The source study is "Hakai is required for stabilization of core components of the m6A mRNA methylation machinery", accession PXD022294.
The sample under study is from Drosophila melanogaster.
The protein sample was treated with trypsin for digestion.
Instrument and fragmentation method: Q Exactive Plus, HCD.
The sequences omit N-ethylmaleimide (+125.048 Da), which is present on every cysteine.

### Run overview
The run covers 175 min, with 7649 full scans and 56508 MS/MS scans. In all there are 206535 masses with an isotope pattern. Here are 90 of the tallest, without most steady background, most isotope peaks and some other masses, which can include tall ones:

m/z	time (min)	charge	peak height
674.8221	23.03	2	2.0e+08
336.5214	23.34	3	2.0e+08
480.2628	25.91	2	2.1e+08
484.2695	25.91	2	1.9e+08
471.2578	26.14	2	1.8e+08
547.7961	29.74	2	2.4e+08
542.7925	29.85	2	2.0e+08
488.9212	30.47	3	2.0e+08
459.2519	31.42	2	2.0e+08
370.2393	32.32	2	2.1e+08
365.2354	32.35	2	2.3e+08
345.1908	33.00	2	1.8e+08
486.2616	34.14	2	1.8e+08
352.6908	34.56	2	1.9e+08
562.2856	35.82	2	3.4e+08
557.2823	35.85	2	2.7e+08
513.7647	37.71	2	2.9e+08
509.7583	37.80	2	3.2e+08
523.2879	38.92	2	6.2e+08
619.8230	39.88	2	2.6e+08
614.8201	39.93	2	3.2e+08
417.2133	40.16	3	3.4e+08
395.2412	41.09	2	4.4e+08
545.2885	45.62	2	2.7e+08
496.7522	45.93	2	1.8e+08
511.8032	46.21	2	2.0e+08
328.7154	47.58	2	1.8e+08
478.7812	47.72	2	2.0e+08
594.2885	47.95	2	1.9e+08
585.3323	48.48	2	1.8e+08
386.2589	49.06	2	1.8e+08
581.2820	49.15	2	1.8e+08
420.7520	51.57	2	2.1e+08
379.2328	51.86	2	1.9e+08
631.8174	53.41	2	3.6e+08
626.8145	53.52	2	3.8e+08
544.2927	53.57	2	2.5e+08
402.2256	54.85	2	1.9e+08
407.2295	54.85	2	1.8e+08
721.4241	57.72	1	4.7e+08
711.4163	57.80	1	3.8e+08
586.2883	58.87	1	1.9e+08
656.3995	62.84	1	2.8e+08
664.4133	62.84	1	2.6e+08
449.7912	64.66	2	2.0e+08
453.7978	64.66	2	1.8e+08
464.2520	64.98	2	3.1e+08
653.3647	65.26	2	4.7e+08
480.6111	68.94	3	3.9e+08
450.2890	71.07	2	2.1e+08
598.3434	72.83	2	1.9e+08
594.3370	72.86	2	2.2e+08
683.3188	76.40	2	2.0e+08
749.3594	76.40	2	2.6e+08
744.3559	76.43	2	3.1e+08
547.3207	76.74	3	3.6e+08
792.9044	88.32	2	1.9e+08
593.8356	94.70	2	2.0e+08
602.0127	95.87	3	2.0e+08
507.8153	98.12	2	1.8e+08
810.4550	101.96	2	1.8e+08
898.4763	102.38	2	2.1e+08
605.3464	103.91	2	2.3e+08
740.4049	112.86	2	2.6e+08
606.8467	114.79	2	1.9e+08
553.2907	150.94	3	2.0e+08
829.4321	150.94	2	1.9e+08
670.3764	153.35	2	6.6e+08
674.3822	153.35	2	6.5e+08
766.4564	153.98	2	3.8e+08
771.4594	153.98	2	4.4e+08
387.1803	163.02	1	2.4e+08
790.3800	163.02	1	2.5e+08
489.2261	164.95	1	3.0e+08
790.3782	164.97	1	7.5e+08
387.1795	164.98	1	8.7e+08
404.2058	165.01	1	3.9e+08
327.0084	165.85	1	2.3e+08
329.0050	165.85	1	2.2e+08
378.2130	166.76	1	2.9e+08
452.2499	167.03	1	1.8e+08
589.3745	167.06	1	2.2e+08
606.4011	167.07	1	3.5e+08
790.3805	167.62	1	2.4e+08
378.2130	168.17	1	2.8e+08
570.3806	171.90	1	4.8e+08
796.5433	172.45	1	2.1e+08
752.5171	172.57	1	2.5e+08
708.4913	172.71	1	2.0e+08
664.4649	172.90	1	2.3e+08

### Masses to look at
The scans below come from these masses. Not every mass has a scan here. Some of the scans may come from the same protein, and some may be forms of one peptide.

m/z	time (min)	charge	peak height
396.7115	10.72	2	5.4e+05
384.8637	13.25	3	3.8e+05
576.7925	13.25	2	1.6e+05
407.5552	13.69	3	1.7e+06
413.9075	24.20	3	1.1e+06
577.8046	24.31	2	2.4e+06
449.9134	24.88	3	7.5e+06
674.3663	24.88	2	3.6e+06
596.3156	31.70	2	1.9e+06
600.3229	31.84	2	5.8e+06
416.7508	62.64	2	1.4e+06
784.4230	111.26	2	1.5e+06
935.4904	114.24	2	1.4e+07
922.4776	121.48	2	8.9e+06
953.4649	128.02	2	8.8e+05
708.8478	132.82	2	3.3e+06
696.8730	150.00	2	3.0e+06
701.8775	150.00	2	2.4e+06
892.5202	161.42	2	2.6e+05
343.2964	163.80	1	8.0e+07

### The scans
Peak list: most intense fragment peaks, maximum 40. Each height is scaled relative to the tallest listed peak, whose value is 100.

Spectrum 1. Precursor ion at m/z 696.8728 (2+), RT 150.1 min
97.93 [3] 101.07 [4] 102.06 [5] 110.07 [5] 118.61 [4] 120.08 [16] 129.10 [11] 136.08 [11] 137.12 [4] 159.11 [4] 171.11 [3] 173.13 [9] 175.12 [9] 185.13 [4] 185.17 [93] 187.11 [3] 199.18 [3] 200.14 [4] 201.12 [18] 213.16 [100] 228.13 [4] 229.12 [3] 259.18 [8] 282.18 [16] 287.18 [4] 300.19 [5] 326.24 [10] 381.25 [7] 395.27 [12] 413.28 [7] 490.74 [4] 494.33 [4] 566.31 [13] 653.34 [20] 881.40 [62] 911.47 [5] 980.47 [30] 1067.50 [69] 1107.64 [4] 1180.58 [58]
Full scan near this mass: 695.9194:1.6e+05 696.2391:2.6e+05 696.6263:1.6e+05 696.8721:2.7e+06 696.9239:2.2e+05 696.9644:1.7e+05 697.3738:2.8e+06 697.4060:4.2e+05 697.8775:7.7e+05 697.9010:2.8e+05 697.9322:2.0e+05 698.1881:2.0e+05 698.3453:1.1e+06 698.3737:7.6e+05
Marked peaks: 175.12 y1 +R, 566.31 y4 +PFF, 653.34 y5 +S, 881.40 y6 +C, 980.47 y7 +V, 490.74 y7²⁺, 1067.50 y8 +S, 1180.58 y9 +L, 213.16 b2 +LV, 326.24 b3 +L, 413.28 b4 +S, 395.27 b4-H2O, 494.33 b5-H2O, 185.17 a2, 159.11 int SV-CO, 173.13 int LS-CO, 187.11 int SV, 201.12 int LS, 282.18 int VLS-H2O, 300.19 int VLS, 120.08 immonium F
Sequence: LVLSVCSPFFR
Probability: 99%
From: Modifier of mdg4 (mod(mdg4), Q86B87)

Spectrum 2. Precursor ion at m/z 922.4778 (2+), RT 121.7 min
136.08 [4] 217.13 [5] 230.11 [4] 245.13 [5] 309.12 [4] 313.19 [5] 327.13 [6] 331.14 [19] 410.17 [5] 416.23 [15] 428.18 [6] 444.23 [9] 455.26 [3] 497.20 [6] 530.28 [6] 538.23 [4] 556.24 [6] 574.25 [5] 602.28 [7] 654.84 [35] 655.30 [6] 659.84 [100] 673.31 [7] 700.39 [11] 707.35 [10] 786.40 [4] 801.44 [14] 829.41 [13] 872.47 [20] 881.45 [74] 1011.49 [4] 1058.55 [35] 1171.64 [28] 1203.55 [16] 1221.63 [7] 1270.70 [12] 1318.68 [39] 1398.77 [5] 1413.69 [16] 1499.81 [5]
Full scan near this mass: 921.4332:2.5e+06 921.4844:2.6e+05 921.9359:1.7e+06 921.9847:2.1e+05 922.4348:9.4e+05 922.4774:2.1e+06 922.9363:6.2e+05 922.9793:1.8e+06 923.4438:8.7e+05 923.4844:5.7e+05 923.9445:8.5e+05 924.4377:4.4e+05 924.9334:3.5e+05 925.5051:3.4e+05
Marked peaks: nothing assigned
Sequence: unknown

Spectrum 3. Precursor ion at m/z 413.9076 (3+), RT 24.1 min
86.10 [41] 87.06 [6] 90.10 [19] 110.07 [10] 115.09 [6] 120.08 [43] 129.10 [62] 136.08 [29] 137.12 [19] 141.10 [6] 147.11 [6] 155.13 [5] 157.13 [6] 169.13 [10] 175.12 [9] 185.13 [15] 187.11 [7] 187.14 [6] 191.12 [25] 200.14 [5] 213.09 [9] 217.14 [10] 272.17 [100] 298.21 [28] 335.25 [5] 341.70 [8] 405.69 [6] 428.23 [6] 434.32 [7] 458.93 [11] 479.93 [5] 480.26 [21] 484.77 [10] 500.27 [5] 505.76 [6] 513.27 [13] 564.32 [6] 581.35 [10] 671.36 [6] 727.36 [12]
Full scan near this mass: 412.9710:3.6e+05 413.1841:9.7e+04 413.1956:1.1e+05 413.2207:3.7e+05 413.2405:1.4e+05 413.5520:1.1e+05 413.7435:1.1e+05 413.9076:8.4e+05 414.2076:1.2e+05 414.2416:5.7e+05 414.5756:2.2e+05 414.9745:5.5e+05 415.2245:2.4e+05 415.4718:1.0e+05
Marked peaks: 175.12 y1 +R, 272.17 y2 +P, 671.36 b6, 187.14 a2, 86.10 immonium L/I
Sequence: ITQLSQSPLPR
Probability: 90%
From: Nuclear factor I, isoform B (NfI, Q86P06)

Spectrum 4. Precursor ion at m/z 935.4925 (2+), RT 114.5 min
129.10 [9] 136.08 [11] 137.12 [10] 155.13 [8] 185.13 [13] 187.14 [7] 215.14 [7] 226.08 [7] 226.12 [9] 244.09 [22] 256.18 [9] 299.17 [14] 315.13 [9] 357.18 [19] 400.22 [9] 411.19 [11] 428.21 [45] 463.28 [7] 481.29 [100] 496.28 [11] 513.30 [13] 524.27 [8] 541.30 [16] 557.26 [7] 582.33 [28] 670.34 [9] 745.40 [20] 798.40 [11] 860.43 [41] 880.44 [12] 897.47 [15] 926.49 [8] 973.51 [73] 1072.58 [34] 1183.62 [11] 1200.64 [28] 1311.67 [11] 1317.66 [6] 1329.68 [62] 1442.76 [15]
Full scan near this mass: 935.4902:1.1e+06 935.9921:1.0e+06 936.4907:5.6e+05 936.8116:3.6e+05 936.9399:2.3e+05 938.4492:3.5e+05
Marked peaks: nothing assigned
Sequence: unknown

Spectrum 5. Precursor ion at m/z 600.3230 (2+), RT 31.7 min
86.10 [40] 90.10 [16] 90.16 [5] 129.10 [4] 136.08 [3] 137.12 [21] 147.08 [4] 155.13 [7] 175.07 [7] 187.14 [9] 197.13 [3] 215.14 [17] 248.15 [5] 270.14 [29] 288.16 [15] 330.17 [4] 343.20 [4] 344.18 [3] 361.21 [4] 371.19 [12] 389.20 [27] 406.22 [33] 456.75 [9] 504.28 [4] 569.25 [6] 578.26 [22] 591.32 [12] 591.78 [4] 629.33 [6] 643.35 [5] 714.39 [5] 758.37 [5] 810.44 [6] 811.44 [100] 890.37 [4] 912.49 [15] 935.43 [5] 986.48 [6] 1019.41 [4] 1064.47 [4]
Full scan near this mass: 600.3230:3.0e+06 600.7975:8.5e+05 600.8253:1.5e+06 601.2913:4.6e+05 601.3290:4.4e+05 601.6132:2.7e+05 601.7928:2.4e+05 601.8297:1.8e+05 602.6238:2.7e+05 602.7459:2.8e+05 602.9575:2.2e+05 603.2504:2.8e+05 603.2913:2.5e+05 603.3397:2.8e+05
Marked peaks: 155.13 y1 +K[Label:13C(6)15N(2)], 643.35 y7, 714.39 y8 +A, 811.44 y9 +P, 406.22 y9²⁺, 912.49 y10 +T, 456.75 y10²⁺, 175.07 b2 +SS, 288.16 b3 +L, 389.20 b4 +T, 137.12 y1-H2O, 504.28 y11-H2O²⁺, 270.14 b3-H2O, 371.19 b4-H2O, 147.08 a2, 361.21 a4, 591.32 parent-H2O²⁺, 187.14 int LT-CO, 197.13 int LT-H2O, 215.14 int LT, 86.10 immonium L/I
Sequence: SSLTPASSSAGVK[Label:13C(6)15N(2)]
Probability: 99%
From: Modifier of mdg4 (mod(mdg4), Q86B87)

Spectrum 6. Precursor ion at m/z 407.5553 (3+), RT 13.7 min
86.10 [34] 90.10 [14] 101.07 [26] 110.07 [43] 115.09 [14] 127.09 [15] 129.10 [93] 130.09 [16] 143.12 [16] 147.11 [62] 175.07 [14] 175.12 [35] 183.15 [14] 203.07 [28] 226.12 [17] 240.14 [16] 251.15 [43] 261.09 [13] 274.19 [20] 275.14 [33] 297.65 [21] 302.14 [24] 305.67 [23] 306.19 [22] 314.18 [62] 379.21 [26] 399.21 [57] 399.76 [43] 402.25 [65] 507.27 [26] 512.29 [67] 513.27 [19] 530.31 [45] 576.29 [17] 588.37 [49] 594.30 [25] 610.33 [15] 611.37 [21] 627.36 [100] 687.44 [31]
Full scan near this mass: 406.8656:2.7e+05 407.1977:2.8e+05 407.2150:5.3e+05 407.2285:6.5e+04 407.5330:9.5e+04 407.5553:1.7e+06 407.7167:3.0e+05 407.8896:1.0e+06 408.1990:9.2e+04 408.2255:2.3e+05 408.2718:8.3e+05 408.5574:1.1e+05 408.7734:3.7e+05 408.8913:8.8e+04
Marked peaks: 175.12 y1 +R, 274.19 y2 +V, 402.25 y3 +Q, 530.31 y4 +Q, 627.36 y5 +P, 314.18 y5²⁺, 251.15 b2 +LH, 379.21 b3 +Q, 507.27 b4 +Q, 594.30 b5 +S, 297.65 b5²⁺, 512.29 y4-H2O, 610.33 y5-NH3, 305.67 y5-NH3²⁺, 576.29 b5-H2O, 226.12 int PQ, 86.10 immonium L/I, 101.07 immonium Q, 110.07 immonium H
Sequence: LHQQSPQQVR
Probability: 99%
From: Modifier of mdg4 (mod(mdg4), Q86B87)

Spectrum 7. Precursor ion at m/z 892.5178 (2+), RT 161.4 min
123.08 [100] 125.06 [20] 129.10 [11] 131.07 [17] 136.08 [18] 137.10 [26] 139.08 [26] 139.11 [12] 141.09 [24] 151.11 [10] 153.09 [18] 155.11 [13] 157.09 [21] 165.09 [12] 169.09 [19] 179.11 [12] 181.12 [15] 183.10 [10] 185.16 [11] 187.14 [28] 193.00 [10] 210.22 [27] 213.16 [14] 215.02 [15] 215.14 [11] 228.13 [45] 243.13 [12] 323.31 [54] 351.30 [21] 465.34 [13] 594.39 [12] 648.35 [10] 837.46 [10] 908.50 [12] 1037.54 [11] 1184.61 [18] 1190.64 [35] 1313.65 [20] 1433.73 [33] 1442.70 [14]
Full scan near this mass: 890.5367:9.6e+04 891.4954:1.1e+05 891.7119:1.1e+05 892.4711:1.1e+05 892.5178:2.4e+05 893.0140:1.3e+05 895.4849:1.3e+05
Marked peaks: nothing assigned
Sequence: unidentified

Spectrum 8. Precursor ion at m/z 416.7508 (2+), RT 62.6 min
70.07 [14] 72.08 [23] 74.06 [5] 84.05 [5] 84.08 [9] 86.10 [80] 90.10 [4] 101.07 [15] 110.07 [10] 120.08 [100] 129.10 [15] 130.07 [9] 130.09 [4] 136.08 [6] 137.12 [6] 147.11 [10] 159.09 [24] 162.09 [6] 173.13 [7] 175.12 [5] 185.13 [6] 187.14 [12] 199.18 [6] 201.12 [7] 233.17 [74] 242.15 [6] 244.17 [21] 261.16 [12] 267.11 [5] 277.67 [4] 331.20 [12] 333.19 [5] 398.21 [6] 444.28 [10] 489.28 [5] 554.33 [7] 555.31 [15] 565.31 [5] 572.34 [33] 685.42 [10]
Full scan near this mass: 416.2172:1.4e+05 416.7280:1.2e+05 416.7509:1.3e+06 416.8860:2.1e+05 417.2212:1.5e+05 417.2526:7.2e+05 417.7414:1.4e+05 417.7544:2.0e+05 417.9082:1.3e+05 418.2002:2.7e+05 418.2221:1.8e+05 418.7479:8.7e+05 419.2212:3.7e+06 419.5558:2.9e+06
Marked peaks: 147.11 y1 +K, 244.17 y2 +P, 331.20 y3 +S, 444.28 y4 +L, 572.34 y5 +Q, 685.42 y6 +L, 261.16 b2 +FL, 129.10 y1-H2O, 130.09 y1-NH3, 554.33 y5-H2O, 555.31 y5-NH3, 277.67 y5-H2O²⁺, 233.17 a2, 173.13 int LS-CO, 201.12 int LS, 242.15 int LQ, 70.07 immonium P, 84.05 immonium Q-NH3, 84.08 immonium K-NH3, 86.10 immonium L/I, 101.07 immonium Q, 120.08 immonium F
Sequence: FLQLSPK
Probability: 99%
From: V-type proton ATPase subunit a (Vha100-1, Q9XZ10)

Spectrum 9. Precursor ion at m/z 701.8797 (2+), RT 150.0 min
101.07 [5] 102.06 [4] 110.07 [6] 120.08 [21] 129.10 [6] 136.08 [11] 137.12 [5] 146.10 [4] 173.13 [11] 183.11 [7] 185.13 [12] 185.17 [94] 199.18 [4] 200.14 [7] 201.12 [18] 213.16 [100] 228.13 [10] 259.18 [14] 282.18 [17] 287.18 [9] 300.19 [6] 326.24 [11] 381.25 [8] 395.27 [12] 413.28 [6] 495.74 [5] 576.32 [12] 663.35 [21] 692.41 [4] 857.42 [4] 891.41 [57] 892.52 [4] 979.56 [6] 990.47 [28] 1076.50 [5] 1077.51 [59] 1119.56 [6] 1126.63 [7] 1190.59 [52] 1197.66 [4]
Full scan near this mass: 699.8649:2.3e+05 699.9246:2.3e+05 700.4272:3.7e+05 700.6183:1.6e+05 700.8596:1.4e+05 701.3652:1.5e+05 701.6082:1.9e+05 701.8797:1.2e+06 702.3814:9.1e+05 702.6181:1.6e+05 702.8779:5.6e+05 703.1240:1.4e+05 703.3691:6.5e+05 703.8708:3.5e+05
Relative to scan 1, the neutral mass is about 10.01 Da heavier. Shared peaks include that scan's b2, b3 and b4. Shifted by that mass: scan 1's y1 to 185.13, y4 to 576.32, y5 to 663.35, y6 to 891.41, y7 to 990.47.
Marked peaks: 185.13 y1 +R[Label:13C(6)15N(4)], 576.32 y4 +PFF, 663.35 y5 +S, 891.41 y6 +C, 990.47 y7 +V, 495.74 y7²⁺, 1077.51 y8 +S, 1190.59 y9 +L, 213.16 b2 +LV, 326.24 b3 +L, 413.28 b4 +S, 395.27 b4-H2O, 185.17 a2, 173.13 int LS-CO, 183.11 int LS-H2O, 201.12 int LS, 282.18 int VLS-H2O, 300.19 int VLS, 120.08 immonium F
Sequence: LVLSVCSPFFR[Label:13C(6)15N(4)]
Probability: 99%
From: Modifier of mdg4 (mod(mdg4), Q86B87)

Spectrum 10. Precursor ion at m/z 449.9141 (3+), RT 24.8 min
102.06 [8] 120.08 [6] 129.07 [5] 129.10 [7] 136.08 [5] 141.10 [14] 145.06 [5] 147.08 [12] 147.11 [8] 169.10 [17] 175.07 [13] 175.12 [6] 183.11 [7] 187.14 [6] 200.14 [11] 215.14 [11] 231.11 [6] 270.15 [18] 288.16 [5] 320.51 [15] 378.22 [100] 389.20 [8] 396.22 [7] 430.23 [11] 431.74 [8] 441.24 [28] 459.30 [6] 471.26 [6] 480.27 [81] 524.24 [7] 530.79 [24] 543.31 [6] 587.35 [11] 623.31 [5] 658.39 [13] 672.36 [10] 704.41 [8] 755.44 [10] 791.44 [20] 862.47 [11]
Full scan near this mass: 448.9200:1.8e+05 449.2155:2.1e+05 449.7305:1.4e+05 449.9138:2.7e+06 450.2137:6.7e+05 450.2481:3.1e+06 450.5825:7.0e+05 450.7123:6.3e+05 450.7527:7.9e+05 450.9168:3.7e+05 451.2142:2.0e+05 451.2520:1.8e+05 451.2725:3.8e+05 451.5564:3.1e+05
Against scan 5, this peptide measures about 148.09 Da heavier. Recurring here: scan 5's b2, b3 and b4. Shifted by that mass, divided by the ion's charge: scan 5's y7 to 791.44 (y8 here), y8 to 862.47 (y9 here), y9²⁺ to 480.27 (y10²⁺ here), y10²⁺ to 530.79 (y11²⁺ here).
Marked peaks: 175.12 y1 +R, 459.30 y4 +GVK, 704.41 y7 +SSA, 791.44 y8 +S, 396.22 y8²⁺, 862.47 y9 +A, 431.74 y9²⁺, 480.27 y10²⁺ +P, 530.79 y11²⁺ +T, 175.07 b2 +SS, 288.16 b3 +L, 389.20 b4 +T, 471.26 y10-H2O²⁺, 270.15 b3-H2O, 147.08 a2, 129.07 int AG, 141.10 int PA-CO, 169.10 int PA, 187.14 int LT-CO, 215.14 int LT
Sequence: SSLTPASSSAGVKR
Probability: 99%
From: Modifier of mdg4 (mod(mdg4), Q86B87)

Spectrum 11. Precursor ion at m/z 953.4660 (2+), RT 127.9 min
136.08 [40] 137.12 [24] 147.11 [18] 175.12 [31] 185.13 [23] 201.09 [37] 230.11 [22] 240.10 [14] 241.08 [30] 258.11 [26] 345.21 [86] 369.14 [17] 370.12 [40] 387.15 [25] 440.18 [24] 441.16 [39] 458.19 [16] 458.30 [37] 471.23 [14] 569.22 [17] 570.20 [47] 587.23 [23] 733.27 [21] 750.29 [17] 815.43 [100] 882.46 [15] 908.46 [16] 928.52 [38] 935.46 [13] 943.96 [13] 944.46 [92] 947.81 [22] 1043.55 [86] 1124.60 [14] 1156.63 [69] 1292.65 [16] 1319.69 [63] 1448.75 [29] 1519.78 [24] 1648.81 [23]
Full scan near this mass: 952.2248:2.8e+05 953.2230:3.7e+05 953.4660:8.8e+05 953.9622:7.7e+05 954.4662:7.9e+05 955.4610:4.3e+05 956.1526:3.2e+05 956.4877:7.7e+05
Marked peaks: 147.11 y1 +K, 345.21 y3 +PT, 458.30 y4 +L, 815.43 y7 +PME, 928.52 y8 +L, 1043.55 y9 +D, 1156.63 y10 +I, 1319.69 y11 +Y, 1448.75 y12 +E, 1519.78 y13 +A, 1648.81 y14 +E, 258.11 b2 +QE, 387.15 b3 +E, 458.19 b4 +A, 587.23 b5 +E, 750.29 b6 +Y, 240.10 b2-H2O, 241.08 b2-NH3, 369.14 b3-H2O, 370.12 b3-NH3, 440.18 b4-H2O, 441.16 b4-NH3, 569.22 b5-H2O, 570.20 b5-NH3, 733.27 b6-NH3, 230.11 a2, 944.46 parent-H2O²⁺, 201.09 int EA, 471.23 int LPME, 136.08 immonium Y
Sequence: QEEAEYIDLPMELPTK
Probability: 99%
From: Modifier of mdg4 (mod(mdg4), Q86B87)

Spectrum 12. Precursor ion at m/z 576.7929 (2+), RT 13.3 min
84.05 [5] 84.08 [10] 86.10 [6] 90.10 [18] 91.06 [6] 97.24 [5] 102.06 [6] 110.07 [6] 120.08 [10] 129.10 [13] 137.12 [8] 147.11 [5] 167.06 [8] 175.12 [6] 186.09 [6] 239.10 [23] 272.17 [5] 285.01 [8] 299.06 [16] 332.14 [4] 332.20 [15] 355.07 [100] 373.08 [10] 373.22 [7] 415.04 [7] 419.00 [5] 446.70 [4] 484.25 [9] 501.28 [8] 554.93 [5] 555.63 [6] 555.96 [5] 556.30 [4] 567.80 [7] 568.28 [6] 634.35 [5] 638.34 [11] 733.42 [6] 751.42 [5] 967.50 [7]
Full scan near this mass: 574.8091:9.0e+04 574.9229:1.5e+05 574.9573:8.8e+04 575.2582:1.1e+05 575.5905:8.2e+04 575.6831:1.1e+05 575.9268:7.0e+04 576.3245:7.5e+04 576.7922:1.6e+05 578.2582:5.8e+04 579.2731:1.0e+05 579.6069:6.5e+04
Marked peaks: 175.12 y1 +R, 272.17 y2 +P, 373.22 y3 +T, 501.28 y4 +Q, 638.34 y5 +H, 751.42 y6 +L, 967.50 y8 +SE, 484.25 y8²⁺, 186.09 b2 +AN, 733.42 y6-H2O, 568.28 parent-NH3²⁺, 84.05 immonium E-H2O, 86.10 immonium L/I, 102.06 immonium E, 110.07 immonium H
Sequence: ANSELHQTPR
Probability: 99%
From: Probable lysine-specific demethylase 4A (Kdm4A, Q9V333)

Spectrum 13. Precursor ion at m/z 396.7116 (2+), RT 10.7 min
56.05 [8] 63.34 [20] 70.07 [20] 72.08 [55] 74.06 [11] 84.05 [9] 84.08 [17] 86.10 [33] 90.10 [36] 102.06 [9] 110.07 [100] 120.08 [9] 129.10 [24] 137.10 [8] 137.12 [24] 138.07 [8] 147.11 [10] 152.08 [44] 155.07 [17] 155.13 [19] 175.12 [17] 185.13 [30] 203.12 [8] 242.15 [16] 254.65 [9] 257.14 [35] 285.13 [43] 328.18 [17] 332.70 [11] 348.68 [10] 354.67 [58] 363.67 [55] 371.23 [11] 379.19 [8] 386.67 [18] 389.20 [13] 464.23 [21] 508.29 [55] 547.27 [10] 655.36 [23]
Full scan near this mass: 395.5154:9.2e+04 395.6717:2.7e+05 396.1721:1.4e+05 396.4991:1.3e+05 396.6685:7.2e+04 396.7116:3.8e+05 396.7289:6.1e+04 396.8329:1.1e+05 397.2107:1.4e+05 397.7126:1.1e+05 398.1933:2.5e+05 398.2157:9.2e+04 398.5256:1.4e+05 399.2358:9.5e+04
Marked peaks: nothing assigned
Sequence: unidentified

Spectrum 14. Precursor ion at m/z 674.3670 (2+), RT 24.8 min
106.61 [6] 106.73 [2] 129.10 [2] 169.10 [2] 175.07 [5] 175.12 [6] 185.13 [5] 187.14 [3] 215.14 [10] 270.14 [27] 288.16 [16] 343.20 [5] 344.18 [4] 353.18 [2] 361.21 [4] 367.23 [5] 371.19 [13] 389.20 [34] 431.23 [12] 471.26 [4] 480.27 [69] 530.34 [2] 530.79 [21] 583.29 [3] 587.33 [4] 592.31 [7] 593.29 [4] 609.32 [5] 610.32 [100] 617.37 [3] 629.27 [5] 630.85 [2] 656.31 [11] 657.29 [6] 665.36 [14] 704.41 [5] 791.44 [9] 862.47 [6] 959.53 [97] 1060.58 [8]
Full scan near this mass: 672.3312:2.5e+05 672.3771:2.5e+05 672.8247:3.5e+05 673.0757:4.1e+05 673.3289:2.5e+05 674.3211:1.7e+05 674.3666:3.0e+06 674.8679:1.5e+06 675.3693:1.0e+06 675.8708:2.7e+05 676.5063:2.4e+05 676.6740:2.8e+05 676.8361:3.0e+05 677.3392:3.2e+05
The same neutral mass as scan 10, in a different charge state and at about the same time. Shared peaks include scan 10's b3, b4, y1, y7, y8, y9, y10²⁺ and y11²⁺.
Marked peaks: 175.12 y1 +R, 530.34 y5, 617.37 y6 +S, 704.41 y7 +S, 791.44 y8 +S, 862.47 y9 +A, 959.53 y10 +P, 480.27 y10²⁺, 1060.58 y11 +T, 530.79 y11²⁺, 587.33 y12²⁺ +L, 630.85 y13²⁺ +S, 175.07 b2 +SS, 288.16 b3 +L, 389.20 b4 +T, 471.26 y10-H2O²⁺, 270.14 b3-H2O, 371.19 b4-H2O, 361.21 a4, 665.36 parent-H2O²⁺, 169.10 int PA, 187.14 int LT-CO, 215.14 int LT
Sequence: SSLTPASSSAGVKR
Probability: 99%
From: Modifier of mdg4 (mod(mdg4), Q86B87)

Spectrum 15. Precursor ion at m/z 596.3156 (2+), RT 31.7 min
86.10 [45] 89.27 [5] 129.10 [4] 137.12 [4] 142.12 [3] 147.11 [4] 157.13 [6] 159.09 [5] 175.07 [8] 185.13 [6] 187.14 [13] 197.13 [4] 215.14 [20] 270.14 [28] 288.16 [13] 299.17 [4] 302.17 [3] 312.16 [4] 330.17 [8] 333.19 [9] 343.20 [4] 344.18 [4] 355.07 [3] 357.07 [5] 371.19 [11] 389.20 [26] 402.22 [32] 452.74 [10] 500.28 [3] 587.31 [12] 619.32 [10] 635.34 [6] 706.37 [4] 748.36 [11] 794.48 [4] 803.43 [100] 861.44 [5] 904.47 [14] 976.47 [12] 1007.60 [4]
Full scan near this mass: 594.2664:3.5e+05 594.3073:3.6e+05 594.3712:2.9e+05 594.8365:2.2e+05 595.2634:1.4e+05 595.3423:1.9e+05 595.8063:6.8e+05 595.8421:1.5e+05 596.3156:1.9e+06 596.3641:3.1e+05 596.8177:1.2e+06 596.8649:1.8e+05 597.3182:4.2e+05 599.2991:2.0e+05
Compared with scan 5, this peptide measures about 8.01 Da lighter. The peaks in common include that scan's b2, b3 and b4. Moved by the same mass, divided by the ion's charge: that scan's y1 to 147.11, y7 to 635.34, y8 to 706.37, y9 to 803.43, y9²⁺ to 402.22.
Marked peaks: 147.11 y1 +K, 635.34 y7, 706.37 y8 +A, 803.43 y9 +P, 402.22 y9²⁺, 904.47 y10 +T, 452.74 y10²⁺, 175.07 b2 +SS, 288.16 b3 +L, 389.20 b4 +T, 129.10 y1-H2O, 500.28 y11-H2O²⁺, 270.14 b3-H2O, 371.19 b4-H2O, 587.31 parent-H2O²⁺, 187.14 int LT-CO, 197.13 int LT-H2O, 215.14 int LT, 302.17 int SLT, 86.10 immonium L/I
Sequence: SSLTPASSSAGVK
Probability: 99%
From: Modifier of mdg4 (mod(mdg4), Q86B87)

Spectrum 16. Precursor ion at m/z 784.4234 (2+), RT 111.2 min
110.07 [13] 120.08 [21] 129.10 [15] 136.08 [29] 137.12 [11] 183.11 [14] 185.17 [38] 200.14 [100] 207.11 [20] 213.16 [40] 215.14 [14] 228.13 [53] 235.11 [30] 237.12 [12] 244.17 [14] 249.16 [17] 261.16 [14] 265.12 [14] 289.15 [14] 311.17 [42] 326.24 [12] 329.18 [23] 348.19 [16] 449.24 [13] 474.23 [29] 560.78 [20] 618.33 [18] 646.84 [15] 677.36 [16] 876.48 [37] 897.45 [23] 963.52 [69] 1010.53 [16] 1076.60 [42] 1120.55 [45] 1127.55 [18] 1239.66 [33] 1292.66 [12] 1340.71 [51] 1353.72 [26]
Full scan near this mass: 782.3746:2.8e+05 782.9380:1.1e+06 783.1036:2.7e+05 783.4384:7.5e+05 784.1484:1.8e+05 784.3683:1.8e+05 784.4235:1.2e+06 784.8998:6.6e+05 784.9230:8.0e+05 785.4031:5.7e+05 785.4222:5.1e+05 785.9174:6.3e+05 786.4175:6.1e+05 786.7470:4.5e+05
Marked peaks: 876.48 y8, 963.52 y9 +S, 1076.60 y10 +I, 1239.66 y11 +Y, 1340.71 y12 +T, 228.13 b2 +NI, 329.18 b3 +T, 129.10 y1-H2O, 311.17 b3-H2O, 474.23 b4-H2O, 200.14 a2, 207.11 int YA-CO, 215.14 int IT, 235.11 int YA, 237.12 int TY-CO, 265.12 int TY, 348.19 int LYA, 136.08 immonium Y
Sequence: NITYISPLYAADVK
Probability: 90%
From: Probable lysine-specific demethylase 4A (Kdm4A, Q9V333)

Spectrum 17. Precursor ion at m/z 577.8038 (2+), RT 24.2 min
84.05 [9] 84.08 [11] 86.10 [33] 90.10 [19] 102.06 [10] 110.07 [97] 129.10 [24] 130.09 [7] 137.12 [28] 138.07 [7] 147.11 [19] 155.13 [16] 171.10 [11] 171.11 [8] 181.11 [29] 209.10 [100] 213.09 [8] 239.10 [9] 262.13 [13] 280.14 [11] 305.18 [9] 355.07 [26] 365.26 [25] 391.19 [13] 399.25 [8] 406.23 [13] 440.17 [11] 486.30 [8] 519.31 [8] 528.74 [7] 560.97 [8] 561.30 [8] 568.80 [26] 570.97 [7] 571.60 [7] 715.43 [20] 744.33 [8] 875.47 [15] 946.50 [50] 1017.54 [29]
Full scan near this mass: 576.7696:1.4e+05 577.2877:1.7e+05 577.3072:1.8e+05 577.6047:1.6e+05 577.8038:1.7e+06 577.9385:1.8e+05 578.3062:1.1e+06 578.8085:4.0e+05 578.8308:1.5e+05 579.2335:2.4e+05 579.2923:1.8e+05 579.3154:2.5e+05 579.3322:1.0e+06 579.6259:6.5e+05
Marked peaks: 147.11 y1 +K, 946.50 y8, 1017.54 y9 +A, 209.10 b2 +HA, 129.10 y1-H2O, 130.09 y1-NH3, 181.11 a2, 568.80 parent-H2O²⁺, 84.05 immonium E-H2O, 84.08 immonium K-NH3, 86.10 immonium L/I, 102.06 immonium E, 110.07 immonium H
Sequence: HAFSVEHISK
Probability: 55%
Other contenders: anything else (confidence 45%)
From: Zinc finger protein 2 (zfh2, P28167), if the peptide is right

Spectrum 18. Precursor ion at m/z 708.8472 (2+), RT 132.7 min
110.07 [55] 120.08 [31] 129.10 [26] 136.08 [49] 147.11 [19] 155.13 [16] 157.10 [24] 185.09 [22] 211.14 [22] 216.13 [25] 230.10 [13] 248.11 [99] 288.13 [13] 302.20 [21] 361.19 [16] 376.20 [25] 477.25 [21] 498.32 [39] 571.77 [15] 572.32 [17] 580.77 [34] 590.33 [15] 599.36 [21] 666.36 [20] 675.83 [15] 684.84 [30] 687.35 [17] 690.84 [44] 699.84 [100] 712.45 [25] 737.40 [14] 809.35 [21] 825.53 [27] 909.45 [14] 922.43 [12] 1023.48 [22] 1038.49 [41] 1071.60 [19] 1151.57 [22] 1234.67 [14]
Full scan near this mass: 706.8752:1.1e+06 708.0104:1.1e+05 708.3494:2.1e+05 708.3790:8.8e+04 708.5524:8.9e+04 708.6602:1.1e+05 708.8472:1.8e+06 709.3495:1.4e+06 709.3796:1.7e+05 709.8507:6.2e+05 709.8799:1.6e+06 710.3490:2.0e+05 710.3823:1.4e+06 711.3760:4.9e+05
Marked peaks: nothing assigned
Sequence: unidentified

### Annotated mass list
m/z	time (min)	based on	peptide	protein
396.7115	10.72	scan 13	unknown	-
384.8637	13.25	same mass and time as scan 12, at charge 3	ANSELHQTPR	Kdm4A
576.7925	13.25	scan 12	ANSELHQTPR	Kdm4A
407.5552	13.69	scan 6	LHQQSPQQVR	mod(mdg4)
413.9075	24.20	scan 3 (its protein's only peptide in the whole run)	ITQLSQSPLPR	NfI (rests on one peptide)
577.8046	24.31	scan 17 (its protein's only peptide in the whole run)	HAFSVEHISK (uncertain)	zfh2, if the peptide is right (rests on one peptide)
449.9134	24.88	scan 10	SSLTPASSSAGVKR	mod(mdg4)
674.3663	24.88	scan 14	SSLTPASSSAGVKR	mod(mdg4)
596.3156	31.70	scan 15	SSLTPASSSAGVK	mod(mdg4)
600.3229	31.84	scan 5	SSLTPASSSAGVK[Label:13C(6)15N(2)]	mod(mdg4)
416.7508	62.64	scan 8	FLQLSPK	Vha100-1
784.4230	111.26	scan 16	NITYISPLYAADVK	Kdm4A
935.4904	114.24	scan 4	unknown	-
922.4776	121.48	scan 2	unknown	-
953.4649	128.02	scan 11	QEEAEYIDLPMELPTK	mod(mdg4)
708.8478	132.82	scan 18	unknown	-
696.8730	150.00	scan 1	LVLSVCSPFFR	mod(mdg4)
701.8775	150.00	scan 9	LVLSVCSPFFR[Label:13C(6)15N(4)]	mod(mdg4)
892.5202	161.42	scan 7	unknown	-
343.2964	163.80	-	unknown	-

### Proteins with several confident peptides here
- Scans 1, 5, 6, 9, 10, 11, 14 and 15: 5 peptides of Modifier of mdg4 (mod(mdg4), Q86B87). These scans cover residues 48-58, 229-242 and 288-313 of its 610 residues.
- Scans 12 and 16: 2 peptides of Probable lysine-specific demethylase 4A (Kdm4A, Q9V333). These scans cover residues 108-117 and 131-144 of its 495 residues.